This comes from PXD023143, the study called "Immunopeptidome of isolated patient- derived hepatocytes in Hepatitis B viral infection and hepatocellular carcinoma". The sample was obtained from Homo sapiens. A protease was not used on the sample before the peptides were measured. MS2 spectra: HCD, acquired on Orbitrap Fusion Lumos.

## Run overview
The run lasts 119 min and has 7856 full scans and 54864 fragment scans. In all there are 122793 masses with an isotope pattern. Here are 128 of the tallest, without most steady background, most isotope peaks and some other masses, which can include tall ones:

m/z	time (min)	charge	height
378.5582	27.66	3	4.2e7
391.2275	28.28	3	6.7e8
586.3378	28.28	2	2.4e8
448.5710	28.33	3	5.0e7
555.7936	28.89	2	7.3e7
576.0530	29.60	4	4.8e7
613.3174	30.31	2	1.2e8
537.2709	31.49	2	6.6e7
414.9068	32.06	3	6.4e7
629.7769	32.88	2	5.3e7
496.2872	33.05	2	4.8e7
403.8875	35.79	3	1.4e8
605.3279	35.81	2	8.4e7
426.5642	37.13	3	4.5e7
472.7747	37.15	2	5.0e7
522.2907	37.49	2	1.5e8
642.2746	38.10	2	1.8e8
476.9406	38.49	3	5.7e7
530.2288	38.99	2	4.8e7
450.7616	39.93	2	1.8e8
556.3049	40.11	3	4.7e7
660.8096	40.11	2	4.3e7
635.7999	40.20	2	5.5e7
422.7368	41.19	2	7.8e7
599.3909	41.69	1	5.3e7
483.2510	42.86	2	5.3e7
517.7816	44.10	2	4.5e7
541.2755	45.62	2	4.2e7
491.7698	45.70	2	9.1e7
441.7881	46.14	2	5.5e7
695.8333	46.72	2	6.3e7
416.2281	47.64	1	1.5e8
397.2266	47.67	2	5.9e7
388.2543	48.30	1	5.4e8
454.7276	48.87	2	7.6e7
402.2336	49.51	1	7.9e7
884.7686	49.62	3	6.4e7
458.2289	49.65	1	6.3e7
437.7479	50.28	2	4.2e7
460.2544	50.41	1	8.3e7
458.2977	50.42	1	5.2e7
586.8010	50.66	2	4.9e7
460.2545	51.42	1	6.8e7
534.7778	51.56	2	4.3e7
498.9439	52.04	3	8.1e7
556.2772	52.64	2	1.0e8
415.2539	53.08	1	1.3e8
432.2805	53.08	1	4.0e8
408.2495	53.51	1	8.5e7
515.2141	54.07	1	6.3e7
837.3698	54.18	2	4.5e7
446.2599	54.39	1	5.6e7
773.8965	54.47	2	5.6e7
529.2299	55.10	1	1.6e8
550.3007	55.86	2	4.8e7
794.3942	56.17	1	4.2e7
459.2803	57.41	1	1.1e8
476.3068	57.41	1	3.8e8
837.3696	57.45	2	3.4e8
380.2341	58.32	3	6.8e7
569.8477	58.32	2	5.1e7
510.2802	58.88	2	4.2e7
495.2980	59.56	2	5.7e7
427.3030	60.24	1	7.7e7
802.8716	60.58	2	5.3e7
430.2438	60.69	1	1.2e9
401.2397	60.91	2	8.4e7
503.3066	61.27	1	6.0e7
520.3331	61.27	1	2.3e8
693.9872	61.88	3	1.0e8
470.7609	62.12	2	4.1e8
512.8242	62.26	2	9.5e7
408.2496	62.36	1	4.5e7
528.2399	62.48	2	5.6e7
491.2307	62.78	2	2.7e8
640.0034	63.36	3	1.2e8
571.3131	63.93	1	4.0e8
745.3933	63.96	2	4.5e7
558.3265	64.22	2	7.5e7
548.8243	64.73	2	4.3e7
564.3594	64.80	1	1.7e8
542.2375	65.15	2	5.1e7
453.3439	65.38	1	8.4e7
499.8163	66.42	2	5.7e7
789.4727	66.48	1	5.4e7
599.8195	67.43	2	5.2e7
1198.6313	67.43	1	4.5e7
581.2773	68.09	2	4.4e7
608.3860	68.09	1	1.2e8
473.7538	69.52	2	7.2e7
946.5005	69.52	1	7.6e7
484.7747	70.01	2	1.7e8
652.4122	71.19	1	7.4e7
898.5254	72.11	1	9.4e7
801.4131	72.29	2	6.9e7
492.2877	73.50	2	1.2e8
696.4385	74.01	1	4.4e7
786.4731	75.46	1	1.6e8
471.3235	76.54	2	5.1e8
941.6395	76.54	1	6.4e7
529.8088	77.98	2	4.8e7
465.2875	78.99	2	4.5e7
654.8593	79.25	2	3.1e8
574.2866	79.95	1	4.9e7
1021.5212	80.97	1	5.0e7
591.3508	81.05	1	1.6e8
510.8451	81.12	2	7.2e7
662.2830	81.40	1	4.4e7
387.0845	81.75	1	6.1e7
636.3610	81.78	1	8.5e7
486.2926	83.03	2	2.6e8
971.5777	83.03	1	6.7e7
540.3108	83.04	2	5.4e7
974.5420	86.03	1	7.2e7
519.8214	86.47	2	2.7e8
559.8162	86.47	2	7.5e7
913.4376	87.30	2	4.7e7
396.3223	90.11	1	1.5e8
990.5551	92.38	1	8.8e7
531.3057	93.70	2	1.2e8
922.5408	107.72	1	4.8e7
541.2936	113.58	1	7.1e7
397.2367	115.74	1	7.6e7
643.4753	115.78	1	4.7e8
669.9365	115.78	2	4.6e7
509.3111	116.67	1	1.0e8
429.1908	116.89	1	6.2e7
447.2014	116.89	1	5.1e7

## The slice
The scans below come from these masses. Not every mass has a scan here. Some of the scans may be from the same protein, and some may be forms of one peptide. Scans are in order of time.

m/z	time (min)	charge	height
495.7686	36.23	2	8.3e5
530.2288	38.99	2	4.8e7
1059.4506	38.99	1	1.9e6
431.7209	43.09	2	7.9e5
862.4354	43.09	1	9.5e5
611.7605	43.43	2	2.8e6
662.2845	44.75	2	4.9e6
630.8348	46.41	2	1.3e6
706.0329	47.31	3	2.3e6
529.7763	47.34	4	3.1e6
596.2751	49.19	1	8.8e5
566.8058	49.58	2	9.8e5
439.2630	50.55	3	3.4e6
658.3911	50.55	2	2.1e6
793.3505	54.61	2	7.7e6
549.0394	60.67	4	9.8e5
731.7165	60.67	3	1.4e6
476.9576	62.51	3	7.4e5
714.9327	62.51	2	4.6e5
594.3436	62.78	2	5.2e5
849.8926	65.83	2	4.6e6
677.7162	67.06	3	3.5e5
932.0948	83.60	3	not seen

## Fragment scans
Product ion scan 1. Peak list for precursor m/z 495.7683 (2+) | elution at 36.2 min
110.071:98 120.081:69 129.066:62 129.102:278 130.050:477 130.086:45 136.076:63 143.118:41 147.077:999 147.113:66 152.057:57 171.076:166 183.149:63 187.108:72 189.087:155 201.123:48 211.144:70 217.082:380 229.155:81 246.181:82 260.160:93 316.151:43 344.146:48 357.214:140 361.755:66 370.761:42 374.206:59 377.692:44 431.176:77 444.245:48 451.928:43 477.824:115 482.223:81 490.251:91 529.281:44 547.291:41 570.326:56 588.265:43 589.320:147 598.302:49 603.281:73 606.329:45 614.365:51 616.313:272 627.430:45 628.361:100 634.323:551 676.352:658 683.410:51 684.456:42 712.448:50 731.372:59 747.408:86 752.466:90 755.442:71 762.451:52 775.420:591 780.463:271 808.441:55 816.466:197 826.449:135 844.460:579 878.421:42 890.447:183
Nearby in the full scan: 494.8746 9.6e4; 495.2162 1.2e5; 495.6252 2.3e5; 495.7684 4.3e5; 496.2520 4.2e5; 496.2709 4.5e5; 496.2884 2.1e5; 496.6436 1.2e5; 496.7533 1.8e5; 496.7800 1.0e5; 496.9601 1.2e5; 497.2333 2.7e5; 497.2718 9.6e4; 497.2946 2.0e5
Rank 1: KIM[+15.9949]GTSPLQ 90%
Interpreted peaks:
147.08	y1
260.16	y2
357.21	y3
444.25	y4
547.29	b5
634.32	b6
731.37	b7
844.46	b8
129.07	y1-H2O
130.05	y1-NH3
529.28	b5-H2O
570.33	b6-CH4SO
616.31	b6-H2O
780.46	b8-CH4SO
826.45	b8-H2O
606.33	a6
816.47	a8
Probable second peptide in the scan: TDVSVDEVK, charge 2, m/z 496.25; its peaks: y1 147.11, b2 217.08, y2 246.18, b3 316.15, y4 490.25, y5 589.32, y6 676.35, y7 775.42, y8 890.45

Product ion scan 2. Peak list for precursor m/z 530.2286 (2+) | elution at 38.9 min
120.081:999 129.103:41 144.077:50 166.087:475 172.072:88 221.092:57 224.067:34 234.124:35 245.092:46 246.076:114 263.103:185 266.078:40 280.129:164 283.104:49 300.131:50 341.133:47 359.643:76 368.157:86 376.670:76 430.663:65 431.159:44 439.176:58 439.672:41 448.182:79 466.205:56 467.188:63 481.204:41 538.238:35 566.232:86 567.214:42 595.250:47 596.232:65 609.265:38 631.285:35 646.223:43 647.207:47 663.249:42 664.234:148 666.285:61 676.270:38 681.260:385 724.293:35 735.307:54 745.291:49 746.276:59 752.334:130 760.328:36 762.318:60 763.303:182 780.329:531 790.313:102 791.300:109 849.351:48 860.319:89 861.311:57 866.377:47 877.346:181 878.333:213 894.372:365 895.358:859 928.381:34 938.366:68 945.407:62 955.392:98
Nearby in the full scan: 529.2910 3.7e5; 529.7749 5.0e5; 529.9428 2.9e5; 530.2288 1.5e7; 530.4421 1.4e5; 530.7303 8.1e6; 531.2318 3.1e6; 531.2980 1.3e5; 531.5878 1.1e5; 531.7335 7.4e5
Rank 1: NGQEHDVNF 99%
Interpreted peaks:
166.09	y1
280.13	y2
631.29	y5
760.33	y6
945.41	y8
172.07	b2
300.13	b3
566.23	b5
681.26	b6
341.13	b6²⁺
780.33	b7
894.37	b8
263.10	y2-NH3
928.38	y8-NH3
283.10	b3-NH3
663.25	b6-H2O
664.23	b6-NH3
762.32	b7-H2O
763.30	b7-NH3
877.35	b8-NH3
439.18	b8-NH3²⁺
144.08	a2
538.24	a5
752.33	a7
866.38	a8
466.21	internal HDVN
481.20	internal EHDV
120.08	imm F

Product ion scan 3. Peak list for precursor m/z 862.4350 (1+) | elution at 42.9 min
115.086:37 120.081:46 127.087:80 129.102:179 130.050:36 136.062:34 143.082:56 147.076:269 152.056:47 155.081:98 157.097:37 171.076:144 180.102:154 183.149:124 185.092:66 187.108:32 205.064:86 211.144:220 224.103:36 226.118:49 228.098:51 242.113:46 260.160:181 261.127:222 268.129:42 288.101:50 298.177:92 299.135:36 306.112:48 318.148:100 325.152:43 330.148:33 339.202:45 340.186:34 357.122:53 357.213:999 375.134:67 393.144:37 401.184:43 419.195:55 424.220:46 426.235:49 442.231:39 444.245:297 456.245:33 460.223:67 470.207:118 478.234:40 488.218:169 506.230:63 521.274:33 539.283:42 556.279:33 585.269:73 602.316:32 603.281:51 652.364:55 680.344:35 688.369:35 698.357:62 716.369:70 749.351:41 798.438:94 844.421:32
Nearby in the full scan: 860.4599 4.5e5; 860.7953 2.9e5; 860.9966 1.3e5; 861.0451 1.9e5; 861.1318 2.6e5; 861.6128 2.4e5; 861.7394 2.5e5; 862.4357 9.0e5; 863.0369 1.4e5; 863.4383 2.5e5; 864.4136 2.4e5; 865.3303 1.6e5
Compared with scan 1, the neutral mass is about 128.09 Da lighter. Recurring here: scan 1's y1, y2, y3 and y4. Moved by the same mass: that scan's b5 to 419.20 (b4 here), b6 to 506.23 (b5 here), b7 to 603.28 (b6 here), b8 to 716.37 (b7 here).
Rank 1: IM[+15.9949]GTSPLQ 99%
Interpreted peaks:
147.08	y1
260.16	y2
357.21	y3
444.25	y4
602.32	y6
749.35	y7
261.13	b2
318.15	b3
419.20	b4
506.23	b5
603.28	b6
716.37	b7
339.20	y3-H2O
426.24	y4-H2O
401.18	b4-H2O
442.23	b5-CH4SO
488.22	b5-H2O
539.28	b6-CH4SO
585.27	b6-H2O
652.36	b7-CH4SO
698.36	b7-H2O
478.23	a5
688.37	a7
798.44	precursor-CH4SO
844.42	precursor-H2O
157.10	internal SP-CO
183.15	internal PL-CO
185.09	internal SP
205.06	internal M[+15.9949]G
211.14	internal PL
288.10	internal M[+15.9949]GT-H2O
298.18	internal SPL
306.11	internal M[+15.9949]GT
393.14	internal M[+15.9949]GTS

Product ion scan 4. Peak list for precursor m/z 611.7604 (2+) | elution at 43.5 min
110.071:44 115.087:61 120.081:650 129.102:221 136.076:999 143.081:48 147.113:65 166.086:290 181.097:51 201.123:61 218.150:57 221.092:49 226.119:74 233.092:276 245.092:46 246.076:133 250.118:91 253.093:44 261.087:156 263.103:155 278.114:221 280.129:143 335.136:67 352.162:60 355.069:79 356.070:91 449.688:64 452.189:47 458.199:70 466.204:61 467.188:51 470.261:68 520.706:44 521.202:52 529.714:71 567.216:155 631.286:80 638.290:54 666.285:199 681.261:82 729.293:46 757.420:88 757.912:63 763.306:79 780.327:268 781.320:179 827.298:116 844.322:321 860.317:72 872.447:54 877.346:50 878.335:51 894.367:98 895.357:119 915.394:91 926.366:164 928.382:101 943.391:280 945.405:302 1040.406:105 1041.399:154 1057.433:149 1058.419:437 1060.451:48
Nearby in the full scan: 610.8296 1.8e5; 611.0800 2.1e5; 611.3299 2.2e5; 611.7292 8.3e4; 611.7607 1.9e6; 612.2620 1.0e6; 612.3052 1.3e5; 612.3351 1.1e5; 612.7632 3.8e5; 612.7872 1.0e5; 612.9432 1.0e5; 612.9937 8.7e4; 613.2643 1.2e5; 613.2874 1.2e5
Against scan 2, the neutral mass is about 163.06 Da heavier. Recurring here: that scan's y1, y2, y5 and y8. Moved by the same mass: scan 2's b2 to 335.14 (b3 here), b5 to 729.29 (b6 here), b6 to 844.32 (b7 here), b7 to 943.39 (b8 here), b8 to 1057.43 (b9 here).
Rank 1: YNGQEHDVNF 99%
Interpreted peaks:
166.09	y1
280.13	y2
631.29	y5
945.41	y8
278.11	b2
335.14	b3
729.29	b6
844.32	b7
943.39	b8
1057.43	b9
263.10	y2-NH3
928.38	y8-NH3
261.09	b2-NH3
827.30	b7-NH3
926.37	b8-NH3
1040.41	b9-NH3
520.71	b9-NH3²⁺
250.12	a2
915.39	a8
253.09	internal HD
352.16	internal HDV
452.19	internal GQEH
466.20	internal HDVN
110.07	imm H
120.08	imm F
136.08	imm Y

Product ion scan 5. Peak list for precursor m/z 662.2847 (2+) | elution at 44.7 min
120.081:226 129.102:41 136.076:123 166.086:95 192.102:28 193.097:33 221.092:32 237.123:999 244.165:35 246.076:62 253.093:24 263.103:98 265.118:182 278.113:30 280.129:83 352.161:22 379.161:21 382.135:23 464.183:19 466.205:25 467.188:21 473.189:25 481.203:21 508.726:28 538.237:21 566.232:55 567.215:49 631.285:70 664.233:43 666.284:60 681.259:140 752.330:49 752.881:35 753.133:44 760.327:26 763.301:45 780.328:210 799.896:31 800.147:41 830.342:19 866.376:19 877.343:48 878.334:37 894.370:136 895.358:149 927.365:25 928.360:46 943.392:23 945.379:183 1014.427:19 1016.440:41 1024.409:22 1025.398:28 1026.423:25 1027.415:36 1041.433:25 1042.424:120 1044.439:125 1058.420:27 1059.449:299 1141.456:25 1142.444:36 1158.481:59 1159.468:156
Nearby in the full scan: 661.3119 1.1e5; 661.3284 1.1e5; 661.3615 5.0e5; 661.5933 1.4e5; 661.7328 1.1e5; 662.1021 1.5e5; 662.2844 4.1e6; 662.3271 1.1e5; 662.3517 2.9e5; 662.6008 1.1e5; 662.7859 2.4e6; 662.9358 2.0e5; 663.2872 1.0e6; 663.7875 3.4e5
Against scan 4, the neutral mass is about 101.05 Da heavier. Shared peaks include scan 4's y1, y2 and y5. Shifted by that mass: that scan's b2 to 379.16 (b3 here), b6 to 830.34 (b7 here), b8 to 1044.44 (b9 here), b9 to 1158.48 (b10 here).
Rank 1: TYNGQEHDVNF 99%
Interpreted peaks:
166.09	y1
280.13	y2
631.29	y5
760.33	y6
1059.45	y9
265.12	b2
379.16	b3
830.34	b7
473.19	b8²⁺
1044.44	b9
1158.48	b10
263.10	y2-NH3
1041.43	y9-H2O
1042.42	y9-NH3
927.37	b8-H2O
464.18	b8-H2O²⁺
1026.42	b9-H2O
1027.42	b9-NH3
1141.46	b10-NH3
237.12	a2
1016.44	a9
253.09	internal HD
278.11	internal YN
352.16	internal HDV
382.14	internal EHD
466.21	internal HDVN
481.20	internal EHDV
120.08	imm F
136.08	imm Y

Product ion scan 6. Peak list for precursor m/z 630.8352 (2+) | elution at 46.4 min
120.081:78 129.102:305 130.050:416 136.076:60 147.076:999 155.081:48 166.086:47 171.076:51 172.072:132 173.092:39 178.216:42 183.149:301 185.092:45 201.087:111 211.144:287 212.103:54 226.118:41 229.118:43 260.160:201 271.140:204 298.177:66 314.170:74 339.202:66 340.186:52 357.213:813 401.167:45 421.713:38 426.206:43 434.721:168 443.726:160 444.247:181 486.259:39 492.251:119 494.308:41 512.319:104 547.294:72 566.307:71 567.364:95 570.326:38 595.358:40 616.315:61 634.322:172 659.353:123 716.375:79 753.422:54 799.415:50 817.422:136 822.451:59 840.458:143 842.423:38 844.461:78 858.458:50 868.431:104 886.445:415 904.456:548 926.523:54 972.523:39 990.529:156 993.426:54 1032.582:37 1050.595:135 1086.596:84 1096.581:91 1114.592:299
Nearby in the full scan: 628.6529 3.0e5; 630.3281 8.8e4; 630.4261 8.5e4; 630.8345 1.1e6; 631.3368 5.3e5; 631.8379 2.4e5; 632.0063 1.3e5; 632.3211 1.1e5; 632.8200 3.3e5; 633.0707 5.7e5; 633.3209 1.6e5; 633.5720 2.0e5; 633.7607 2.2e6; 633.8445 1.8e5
Against scan 1, this peptide measures about 270.13 Da heavier. The peaks in common include that scan's y1, y2, y3 and y4. Shifted by that mass: that scan's b5 to 817.42 (b8 here), b6 to 904.46 (b9 here), b8 to 1114.59 (b11 here).
Rank 1: NGVKIM[+15.9949]GTSPLQ 99%
Interpreted peaks:
147.08	y1
260.16	y2
357.21	y3
444.25	y4
990.53	y9
172.07	b2
271.14	b3
512.32	b5
659.35	b6
716.38	b7
817.42	b8
904.46	b9
1114.59	b11
130.05	y1-NH3
339.20	y3-H2O
340.19	y3-NH3
972.52	y9-H2O
494.31	b5-H2O
595.36	b6-CH4SO
753.42	b8-CH4SO
799.42	b8-H2O
840.46	b9-CH4SO
886.45	b9-H2O
443.73	b9-H2O²⁺
492.25	b10-H2O²⁺
1050.60	b11-CH4SO
1096.58	b11-H2O
1086.60	a11
183.15	internal PL-CO
185.09	internal SP
211.14	internal PL
298.18	internal SPL

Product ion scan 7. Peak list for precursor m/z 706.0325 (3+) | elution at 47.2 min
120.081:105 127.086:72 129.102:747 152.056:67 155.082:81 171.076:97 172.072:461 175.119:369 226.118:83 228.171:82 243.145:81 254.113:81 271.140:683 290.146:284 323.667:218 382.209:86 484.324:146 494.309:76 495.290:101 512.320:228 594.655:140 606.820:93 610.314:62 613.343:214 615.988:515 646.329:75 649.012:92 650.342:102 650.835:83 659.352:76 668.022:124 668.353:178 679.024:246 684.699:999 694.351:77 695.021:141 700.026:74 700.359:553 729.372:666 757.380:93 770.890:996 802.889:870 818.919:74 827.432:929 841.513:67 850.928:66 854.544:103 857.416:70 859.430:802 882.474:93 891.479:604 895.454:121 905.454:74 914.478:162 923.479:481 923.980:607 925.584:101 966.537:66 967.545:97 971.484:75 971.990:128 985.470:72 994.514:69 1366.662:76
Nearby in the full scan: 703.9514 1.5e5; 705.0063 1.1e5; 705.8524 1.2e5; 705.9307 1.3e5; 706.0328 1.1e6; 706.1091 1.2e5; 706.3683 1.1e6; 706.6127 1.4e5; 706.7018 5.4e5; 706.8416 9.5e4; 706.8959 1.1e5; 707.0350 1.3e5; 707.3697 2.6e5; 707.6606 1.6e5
Against scan 6, this peptide measures about 855.42 Da heavier. Recurring here: scan 6's b2, b3, b5 and b6.
Rank 1: NGVKIM[+15.9949]GTSPLQIDRAEDR 99%
Interpreted peaks:
175.12	y1
290.15	y2
646.33	y5
323.67	y5²⁺
606.82	y10²⁺
650.34	y11²⁺
729.37	y13²⁺
802.89	y14²⁺
859.43	y15²⁺
923.48	y16²⁺
615.99	y16³⁺
649.01	y17³⁺
668.02	y18³⁺
172.07	b2
271.14	b3
512.32	b5
659.35	b6
971.48	b18²⁺
857.42	y7-NH3
985.47	y8-NH3
770.89	y14-CH4SO²⁺
827.43	y15-CH4SO²⁺
891.48	y16-CH4SO²⁺
914.48	y16-H2O²⁺
254.11	b3-NH3
382.21	b4-NH3
494.31	b5-H2O
495.29	b5-NH3
905.45	b17-NH3²⁺
243.15	a3
484.32	a5
684.70	precursor-CH4SO³⁺
700.03	precursor-H2O³⁺
700.36	precursor-NH3³⁺
228.17	internal VK
668.35	y18³⁺ isotope
923.98	y16²⁺ isotope
971.99	b18²⁺ isotope

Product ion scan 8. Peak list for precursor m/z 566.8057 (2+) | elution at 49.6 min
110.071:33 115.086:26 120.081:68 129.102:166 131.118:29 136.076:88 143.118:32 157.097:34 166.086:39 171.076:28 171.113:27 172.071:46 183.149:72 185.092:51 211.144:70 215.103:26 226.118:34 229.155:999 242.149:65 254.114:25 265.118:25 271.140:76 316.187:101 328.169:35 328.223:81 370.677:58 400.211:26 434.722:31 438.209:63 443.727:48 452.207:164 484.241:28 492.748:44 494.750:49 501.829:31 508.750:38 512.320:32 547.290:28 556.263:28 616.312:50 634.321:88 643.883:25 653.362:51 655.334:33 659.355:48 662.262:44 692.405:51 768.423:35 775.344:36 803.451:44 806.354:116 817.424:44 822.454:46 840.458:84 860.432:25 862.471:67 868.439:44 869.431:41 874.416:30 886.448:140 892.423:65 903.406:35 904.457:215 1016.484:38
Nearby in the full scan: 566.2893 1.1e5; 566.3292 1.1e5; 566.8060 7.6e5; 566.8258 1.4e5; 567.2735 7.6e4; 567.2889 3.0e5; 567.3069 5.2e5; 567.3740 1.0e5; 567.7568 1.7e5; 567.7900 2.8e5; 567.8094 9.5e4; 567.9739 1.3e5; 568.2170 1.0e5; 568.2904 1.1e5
Compared with scan 6, the neutral mass is about 128.06 Da lighter. The peaks in common include that scan's b2, b3, b5, b6, b8 and b9. Shifted by that mass: that scan's y3 to 229.16 (y2 here), y4 to 316.19 (y3 here), y9 to 862.47 (y8 here).
Rank 1: NGVKIM[+15.9949]GTSPL 99%
Interpreted peaks:
229.16	y2
316.19	y3
862.47	y8
172.07	b2
271.14	b3
512.32	b5
659.36	b6
817.42	b8
904.46	b9
211.14	y2-H2O
254.11	b3-NH3
400.21	b8-H2O²⁺
840.46	b9-CH4SO
886.45	b9-H2O
443.73	b9-H2O²⁺
492.75	b10-NH3²⁺
129.10	internal GV-CO
157.10	internal GV
185.09	internal SP

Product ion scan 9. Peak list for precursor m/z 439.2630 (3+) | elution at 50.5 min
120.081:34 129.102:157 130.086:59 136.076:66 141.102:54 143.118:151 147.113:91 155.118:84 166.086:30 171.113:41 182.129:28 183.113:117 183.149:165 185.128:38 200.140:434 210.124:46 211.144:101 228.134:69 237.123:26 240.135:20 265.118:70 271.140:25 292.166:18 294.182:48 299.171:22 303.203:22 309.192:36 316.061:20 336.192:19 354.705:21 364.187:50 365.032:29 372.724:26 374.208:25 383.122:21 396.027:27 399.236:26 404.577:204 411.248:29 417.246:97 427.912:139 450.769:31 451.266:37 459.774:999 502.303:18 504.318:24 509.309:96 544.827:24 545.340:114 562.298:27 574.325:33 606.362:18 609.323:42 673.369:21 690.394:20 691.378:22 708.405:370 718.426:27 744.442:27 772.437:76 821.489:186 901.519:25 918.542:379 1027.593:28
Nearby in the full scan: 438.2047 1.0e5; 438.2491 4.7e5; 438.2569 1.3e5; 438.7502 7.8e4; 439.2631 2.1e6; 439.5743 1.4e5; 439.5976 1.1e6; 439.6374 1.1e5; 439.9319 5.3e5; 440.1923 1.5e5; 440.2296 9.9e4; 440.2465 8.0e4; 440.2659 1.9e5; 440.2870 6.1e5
Rank 1: NLAVPLYKNGVK 99%
Interpreted peaks:
147.11	y1
303.20	y3
417.25	y4
545.34	y5
708.41	y6
354.71	y6²⁺
821.49	y7
411.25	y7²⁺
918.54	y8
459.77	y8²⁺
509.31	y9²⁺
544.83	y10²⁺
228.13	b2
299.17	b3
129.10	y1-H2O
130.09	y1-NH3
399.24	y4-H2O
691.38	y6-NH3
901.52	y8-NH3
451.27	y8-NH3²⁺
210.12	b2-H2O
200.14	a2
143.12	internal AV-CO
171.11	internal AV
183.15	internal PL-CO
185.13	internal LA
211.14	internal PL
271.14	internal NGV
292.17	internal YK
374.21	internal PLY
502.30	internal PLYK
673.37	internal PLYKNG
136.08	imm Y

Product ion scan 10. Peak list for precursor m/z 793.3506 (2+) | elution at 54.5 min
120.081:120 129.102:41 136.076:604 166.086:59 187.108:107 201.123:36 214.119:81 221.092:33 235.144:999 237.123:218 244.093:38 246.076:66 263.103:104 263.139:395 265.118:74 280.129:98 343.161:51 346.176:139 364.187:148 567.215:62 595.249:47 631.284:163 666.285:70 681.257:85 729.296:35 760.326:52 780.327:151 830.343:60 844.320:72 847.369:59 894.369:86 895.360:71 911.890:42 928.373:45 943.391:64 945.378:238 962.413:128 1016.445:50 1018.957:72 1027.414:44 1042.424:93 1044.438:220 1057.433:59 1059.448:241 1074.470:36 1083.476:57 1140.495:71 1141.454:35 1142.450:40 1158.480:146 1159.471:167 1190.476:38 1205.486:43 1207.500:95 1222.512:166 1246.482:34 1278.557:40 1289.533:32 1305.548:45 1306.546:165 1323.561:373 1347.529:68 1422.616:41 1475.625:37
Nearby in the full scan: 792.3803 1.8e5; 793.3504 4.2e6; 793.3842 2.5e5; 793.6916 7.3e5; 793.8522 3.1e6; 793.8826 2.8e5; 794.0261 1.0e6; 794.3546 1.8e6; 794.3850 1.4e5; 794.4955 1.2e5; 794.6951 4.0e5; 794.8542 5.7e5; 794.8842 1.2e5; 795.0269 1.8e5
Relative to scan 5, the neutral mass is about 262.13 Da heavier. Recurring here: that scan's y1, y2, y5, y6 and y9.
Rank 1: YVTYNGQEHDVNF 99%
Interpreted peaks:
166.09	y1
280.13	y2
631.28	y5
760.33	y6
1059.45	y9
1222.51	y10
1323.56	y11
1422.62	y12
263.14	b2
364.19	b3
1207.50	b10
263.10	y2-NH3
928.37	y8-NH3
1042.42	y9-NH3
1205.49	y10-NH3
1305.55	y11-H2O
346.18	b3-H2O
1074.47	b9-H2O
1190.48	b10-NH3
595.25	b10-H2O²⁺
1289.53	b11-NH3
235.14	a2
201.12	internal VT
214.12	internal VN
237.12	internal TY-CO
265.12	internal TY
120.08	imm F
136.08	imm Y

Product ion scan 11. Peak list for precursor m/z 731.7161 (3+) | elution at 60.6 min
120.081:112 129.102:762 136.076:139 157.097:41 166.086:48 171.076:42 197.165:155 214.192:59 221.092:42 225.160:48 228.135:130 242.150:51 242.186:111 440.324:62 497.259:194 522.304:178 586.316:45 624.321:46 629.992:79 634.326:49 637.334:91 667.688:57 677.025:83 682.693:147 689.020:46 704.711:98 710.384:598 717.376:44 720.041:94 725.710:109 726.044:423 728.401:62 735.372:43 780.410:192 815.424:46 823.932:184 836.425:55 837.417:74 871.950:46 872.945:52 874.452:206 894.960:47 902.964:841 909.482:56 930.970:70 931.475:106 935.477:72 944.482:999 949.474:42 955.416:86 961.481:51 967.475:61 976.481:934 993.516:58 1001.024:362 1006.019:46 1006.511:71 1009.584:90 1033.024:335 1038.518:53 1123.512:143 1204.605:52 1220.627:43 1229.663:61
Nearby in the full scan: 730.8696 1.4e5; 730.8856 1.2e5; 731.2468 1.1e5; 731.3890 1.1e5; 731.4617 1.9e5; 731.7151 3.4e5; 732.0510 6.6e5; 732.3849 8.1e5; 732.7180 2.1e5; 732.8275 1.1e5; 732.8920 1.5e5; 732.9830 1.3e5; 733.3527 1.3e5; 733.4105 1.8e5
Rank 1: KIM[+15.9949]GTSPLQIDRAEDRSIF 99%
Interpreted peaks:
166.09	y1
522.30	y4
637.33	y5
837.42	y7
993.52	y8
497.26	y8²⁺
780.41	y13²⁺
823.93	y14²⁺
874.45	y15²⁺
902.96	y16²⁺
976.48	y17²⁺
1033.02	y18²⁺
689.02	y18³⁺
242.19	b2
634.33	b6
836.43	b15²⁺
1204.61	y10-NH3
815.42	y14-NH3²⁺
944.48	y17-CH4SO²⁺
967.48	y17-H2O²⁺
1001.02	y18-CH4SO²⁺
225.16	b2-NH3
949.47	b17-NH3²⁺
1006.02	b18-NH3²⁺
214.19	a2
710.38	precursor-CH4SO³⁺
725.71	precursor-H2O³⁺
726.04	precursor-NH3³⁺
242.15	internal LQ
120.08	imm F

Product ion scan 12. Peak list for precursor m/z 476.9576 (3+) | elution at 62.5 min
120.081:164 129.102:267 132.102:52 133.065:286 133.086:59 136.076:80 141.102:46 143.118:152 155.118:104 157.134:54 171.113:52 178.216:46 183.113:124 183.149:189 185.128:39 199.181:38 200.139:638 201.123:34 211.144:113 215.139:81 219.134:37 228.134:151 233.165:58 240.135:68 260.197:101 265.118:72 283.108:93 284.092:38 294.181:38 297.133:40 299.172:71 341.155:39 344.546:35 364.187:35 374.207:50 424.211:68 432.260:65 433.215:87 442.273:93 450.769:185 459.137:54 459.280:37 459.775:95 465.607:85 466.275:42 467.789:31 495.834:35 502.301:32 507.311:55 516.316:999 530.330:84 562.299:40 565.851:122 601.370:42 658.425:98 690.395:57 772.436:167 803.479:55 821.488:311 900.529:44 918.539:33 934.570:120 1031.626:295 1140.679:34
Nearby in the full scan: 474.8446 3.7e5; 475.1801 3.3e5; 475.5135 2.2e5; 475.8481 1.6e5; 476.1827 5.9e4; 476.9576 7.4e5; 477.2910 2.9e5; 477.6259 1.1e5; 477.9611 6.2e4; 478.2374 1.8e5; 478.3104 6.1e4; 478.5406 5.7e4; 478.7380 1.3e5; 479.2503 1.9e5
Compared with scan 9, the neutral mass is about 113.08 Da heavier. Recurring here: scan 9's b2 and b3. Moved by the same mass: scan 9's y1 to 260.20 (y2 here), y4 to 530.33 (y5 here), y5 to 658.43 (y6 here), y6 to 821.49 (y7 here), y7 to 934.57 (y8 here).
Rank 1: NLAVPLYKNGVKI 99%
Interpreted peaks:
132.10	y1
260.20	y2
530.33	y5
658.43	y6
821.49	y7
934.57	y8
467.79	y8²⁺
1031.63	y9
516.32	y9²⁺
565.85	y10²⁺
601.37	y11²⁺
228.13	b2
299.17	b3
459.28	y8-NH3²⁺
200.14	a2
143.12	internal AV-CO
157.13	internal LA-CO
171.11	internal AV
183.15	internal PL-CO
185.13	internal LA
211.14	internal PL
374.21	internal PLY
502.30	internal PLYK
136.08	imm Y

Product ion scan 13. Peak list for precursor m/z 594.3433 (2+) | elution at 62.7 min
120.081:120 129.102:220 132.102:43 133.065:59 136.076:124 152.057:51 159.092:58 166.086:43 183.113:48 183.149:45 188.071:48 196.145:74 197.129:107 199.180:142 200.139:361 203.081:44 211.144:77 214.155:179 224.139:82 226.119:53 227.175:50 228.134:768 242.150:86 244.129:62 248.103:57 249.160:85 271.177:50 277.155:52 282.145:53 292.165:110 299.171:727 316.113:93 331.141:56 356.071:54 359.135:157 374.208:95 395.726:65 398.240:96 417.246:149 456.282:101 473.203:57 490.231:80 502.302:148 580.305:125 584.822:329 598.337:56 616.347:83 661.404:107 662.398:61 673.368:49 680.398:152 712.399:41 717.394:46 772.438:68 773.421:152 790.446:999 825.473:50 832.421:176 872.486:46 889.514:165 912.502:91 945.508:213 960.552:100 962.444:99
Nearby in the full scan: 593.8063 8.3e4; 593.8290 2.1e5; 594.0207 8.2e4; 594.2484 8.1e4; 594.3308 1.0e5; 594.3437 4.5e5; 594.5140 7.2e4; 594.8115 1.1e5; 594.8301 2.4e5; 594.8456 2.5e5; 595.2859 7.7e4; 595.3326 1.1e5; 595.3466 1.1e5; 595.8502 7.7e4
Against scan 9, this peptide measures about 128.10 Da lighter. Recurring here: scan 9's b2 and b3. Shifted by that mass, divided by the ion's charge: scan 9's y5 to 417.25 (y4 here), y6 to 580.31 (y5 here), y8 to 790.45 (y7 here), y8²⁺ to 395.73 (y7²⁺ here).
Rank 1: NLAVPLYKNGV 99%
Interpreted peaks:
417.25	y4
580.31	y5
790.45	y7
395.73	y7²⁺
889.51	y8
960.55	y9
228.13	b2
299.17	b3
398.24	b4
773.42	y7-NH3
872.49	y8-NH3
282.15	b3-NH3
200.14	a2
271.18	a3
183.15	internal PL-CO
197.13	internal VP
211.14	internal PL
249.16	internal LY-CO
277.16	internal LY
292.17	internal YK
374.21	internal PLY
502.30	internal PLYK
616.35	internal PLYKN
673.37	internal PLYKNG
136.08	imm Y

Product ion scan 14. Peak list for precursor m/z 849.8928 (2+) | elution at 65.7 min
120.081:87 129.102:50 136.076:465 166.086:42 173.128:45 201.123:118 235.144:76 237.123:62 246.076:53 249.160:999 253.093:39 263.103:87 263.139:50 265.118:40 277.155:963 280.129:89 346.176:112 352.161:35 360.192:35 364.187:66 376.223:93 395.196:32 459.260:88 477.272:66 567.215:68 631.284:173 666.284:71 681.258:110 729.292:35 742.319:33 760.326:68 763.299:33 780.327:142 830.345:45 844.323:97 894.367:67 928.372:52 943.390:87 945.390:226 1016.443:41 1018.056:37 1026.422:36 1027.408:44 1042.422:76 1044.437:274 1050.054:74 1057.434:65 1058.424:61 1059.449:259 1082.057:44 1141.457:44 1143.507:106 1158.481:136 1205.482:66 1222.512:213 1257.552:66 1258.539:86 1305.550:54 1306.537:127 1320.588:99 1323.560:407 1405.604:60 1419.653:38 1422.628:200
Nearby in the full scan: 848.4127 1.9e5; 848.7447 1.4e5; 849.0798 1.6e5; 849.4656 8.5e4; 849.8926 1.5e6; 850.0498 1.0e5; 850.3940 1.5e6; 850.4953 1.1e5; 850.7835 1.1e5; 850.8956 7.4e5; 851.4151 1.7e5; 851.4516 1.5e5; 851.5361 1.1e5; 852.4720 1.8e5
Relative to scan 10, this peptide measures about 113.08 Da heavier. Shared peaks include scan 10's y1, y2, y5, y6, y9, y10, y11 and y12. Shifted by that mass: that scan's b2 to 376.22 (b3 here), b3 to 477.27 (b4 here), b10 to 1320.59 (b11 here).
Rank 1: LYVTYNGQEHDVNF 99%
Interpreted peaks:
166.09	y1
280.13	y2
631.28	y5
760.33	y6
1059.45	y9
1222.51	y10
1323.56	y11
1422.63	y12
277.16	b2
376.22	b3
477.27	b4
1320.59	b11
1419.65	b12
263.10	y2-NH3
742.32	y6-H2O
928.37	y8-NH3
1042.42	y9-NH3
1205.48	y10-NH3
1305.55	y11-H2O
1306.54	y11-NH3
1405.60	y12-NH3
459.26	b4-H2O
249.16	a2
173.13	internal VT-CO
201.12	internal VT
235.14	internal YV-CO
237.12	internal TY-CO
253.09	internal HD
263.14	internal YV
265.12	internal TY
346.18	internal YVT-H2O
352.16	internal HDV
364.19	internal YVT
120.08	imm F
136.08	imm Y

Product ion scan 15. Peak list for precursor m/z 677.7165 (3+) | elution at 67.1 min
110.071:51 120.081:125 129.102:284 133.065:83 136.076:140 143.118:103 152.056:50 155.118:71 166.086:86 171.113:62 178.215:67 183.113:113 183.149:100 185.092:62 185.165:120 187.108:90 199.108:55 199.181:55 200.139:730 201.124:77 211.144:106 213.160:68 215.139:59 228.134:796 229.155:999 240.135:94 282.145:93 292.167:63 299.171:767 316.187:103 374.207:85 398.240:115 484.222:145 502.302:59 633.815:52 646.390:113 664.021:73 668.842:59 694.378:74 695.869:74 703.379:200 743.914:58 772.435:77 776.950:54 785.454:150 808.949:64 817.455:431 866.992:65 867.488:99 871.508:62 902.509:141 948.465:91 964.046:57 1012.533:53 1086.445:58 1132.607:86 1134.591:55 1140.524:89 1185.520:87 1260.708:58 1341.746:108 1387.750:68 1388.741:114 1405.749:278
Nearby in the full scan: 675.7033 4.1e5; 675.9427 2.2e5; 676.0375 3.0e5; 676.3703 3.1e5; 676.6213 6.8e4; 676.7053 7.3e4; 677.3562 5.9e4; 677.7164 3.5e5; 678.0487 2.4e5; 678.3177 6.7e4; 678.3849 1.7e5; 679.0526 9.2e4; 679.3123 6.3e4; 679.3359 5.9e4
Against scan 12, the neutral mass is about 602.28 Da heavier. The peaks in common include scan 12's b2 and b3. Shifted by that mass, divided by the ion's charge: scan 12's y5 to 1132.61 (y11 here), y6 to 1260.71 (y12 here), y9²⁺ to 817.46 (y15²⁺ here), y10²⁺ to 866.99 (y16²⁺ here), y11²⁺ to 902.51 (y17²⁺ here).
Rank 1: NLAVPLYKNGVKIM[+15.9949]GTSPL 90%
Interpreted peaks:
229.16	y2
316.19	y3
1132.61	y11
1260.71	y12
817.46	y15²⁺
866.99	y16²⁺
902.51	y17²⁺
228.13	b2
299.17	b3
398.24	b4
211.14	y2-H2O
1405.75	y13-H2O
703.38	y13-H2O²⁺
785.45	y15-CH4SO²⁺
808.95	y15-NH3²⁺
282.15	b3-NH3
200.14	a2
143.12	internal AV-CO
171.11	internal AV
185.09	internal SP
292.17	internal YK
374.21	internal PLY
502.30	internal PLYK
136.08	imm Y
867.49	y16²⁺ isotope

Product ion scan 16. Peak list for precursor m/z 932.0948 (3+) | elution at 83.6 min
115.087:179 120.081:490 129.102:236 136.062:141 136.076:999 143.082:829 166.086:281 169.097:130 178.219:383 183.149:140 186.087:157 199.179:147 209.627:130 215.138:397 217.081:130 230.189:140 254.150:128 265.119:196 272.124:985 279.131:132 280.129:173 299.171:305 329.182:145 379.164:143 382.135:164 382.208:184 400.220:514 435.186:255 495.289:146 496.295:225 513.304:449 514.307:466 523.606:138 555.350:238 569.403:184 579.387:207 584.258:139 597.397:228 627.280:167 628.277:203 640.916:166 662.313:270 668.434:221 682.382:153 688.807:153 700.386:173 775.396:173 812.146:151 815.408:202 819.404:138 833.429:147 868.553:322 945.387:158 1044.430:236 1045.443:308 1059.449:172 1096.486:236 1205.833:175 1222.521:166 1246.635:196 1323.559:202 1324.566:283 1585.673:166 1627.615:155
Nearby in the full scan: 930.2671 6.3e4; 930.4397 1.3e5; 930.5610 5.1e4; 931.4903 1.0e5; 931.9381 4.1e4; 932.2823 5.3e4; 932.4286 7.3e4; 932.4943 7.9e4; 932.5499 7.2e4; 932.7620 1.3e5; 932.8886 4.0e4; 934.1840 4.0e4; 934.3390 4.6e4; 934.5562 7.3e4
Against scan 14, the neutral mass is about 1095.49 Da heavier. Shared peaks include that scan's y1, y2, y9, y10 and y11.
Rank 1: AAEYPSVTNYLYVTYNGQEHDVNF 90%
Interpreted peaks:
166.09	y1
280.13	y2
1059.45	y9
1222.52	y10
1323.56	y11
143.08	b2
272.12	b3
435.19	b4
1096.49	b10
115.09	a2
382.14	internal EHD
662.31	internal PSVTNY
120.08	imm F
136.08	imm Y
1324.57	y11 isotope

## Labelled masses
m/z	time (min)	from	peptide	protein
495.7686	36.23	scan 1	KIM[+15.9949]GTSPLQ	CPS1
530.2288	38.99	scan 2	NGQEHDVNF	CPS1
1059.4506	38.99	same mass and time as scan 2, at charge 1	NGQEHDVNF	CPS1
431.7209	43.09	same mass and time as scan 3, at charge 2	IM[+15.9949]GTSPLQ	CPS1
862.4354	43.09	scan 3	IM[+15.9949]GTSPLQ	CPS1
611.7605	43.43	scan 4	YNGQEHDVNF	CPS1
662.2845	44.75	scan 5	TYNGQEHDVNF	CPS1
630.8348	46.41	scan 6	NGVKIM[+15.9949]GTSPLQ	CPS1
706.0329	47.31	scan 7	NGVKIM[+15.9949]GTSPLQIDRAEDR	CPS1
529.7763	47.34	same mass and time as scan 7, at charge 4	NGVKIM[+15.9949]GTSPLQIDRAEDR	CPS1
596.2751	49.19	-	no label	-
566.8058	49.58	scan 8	NGVKIM[+15.9949]GTSPL	CPS1
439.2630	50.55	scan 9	NLAVPLYKNGVK	CPS1
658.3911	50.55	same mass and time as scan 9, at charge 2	NLAVPLYKNGVK	CPS1
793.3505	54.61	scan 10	YVTYNGQEHDVNF	CPS1
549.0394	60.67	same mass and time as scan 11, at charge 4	KIM[+15.9949]GTSPLQIDRAEDRSIF	CPS1
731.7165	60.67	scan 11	KIM[+15.9949]GTSPLQIDRAEDRSIF	CPS1
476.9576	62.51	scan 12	NLAVPLYKNGVKI	CPS1
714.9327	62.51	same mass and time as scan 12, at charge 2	NLAVPLYKNGVKI	CPS1
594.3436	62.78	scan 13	NLAVPLYKNGV	CPS1
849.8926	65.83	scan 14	LYVTYNGQEHDVNF	CPS1
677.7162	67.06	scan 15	NLAVPLYKNGVKIM[+15.9949]GTSPL	CPS1
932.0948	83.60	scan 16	AAEYPSVTNYLYVTYNGQEHDVNF	CPS1

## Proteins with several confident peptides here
- Scans 1, 2, 3, 4, 5, 6, 7, 8, 9, 10, 11, 12, 13, 14, 15 and 16: 16 peptides of Carbamoyl-phosphate synthase [ammonia], mitochondrial (CPS1, P31327). These scans cover residues 948-971 and 1063-1092 of its 1500 residues.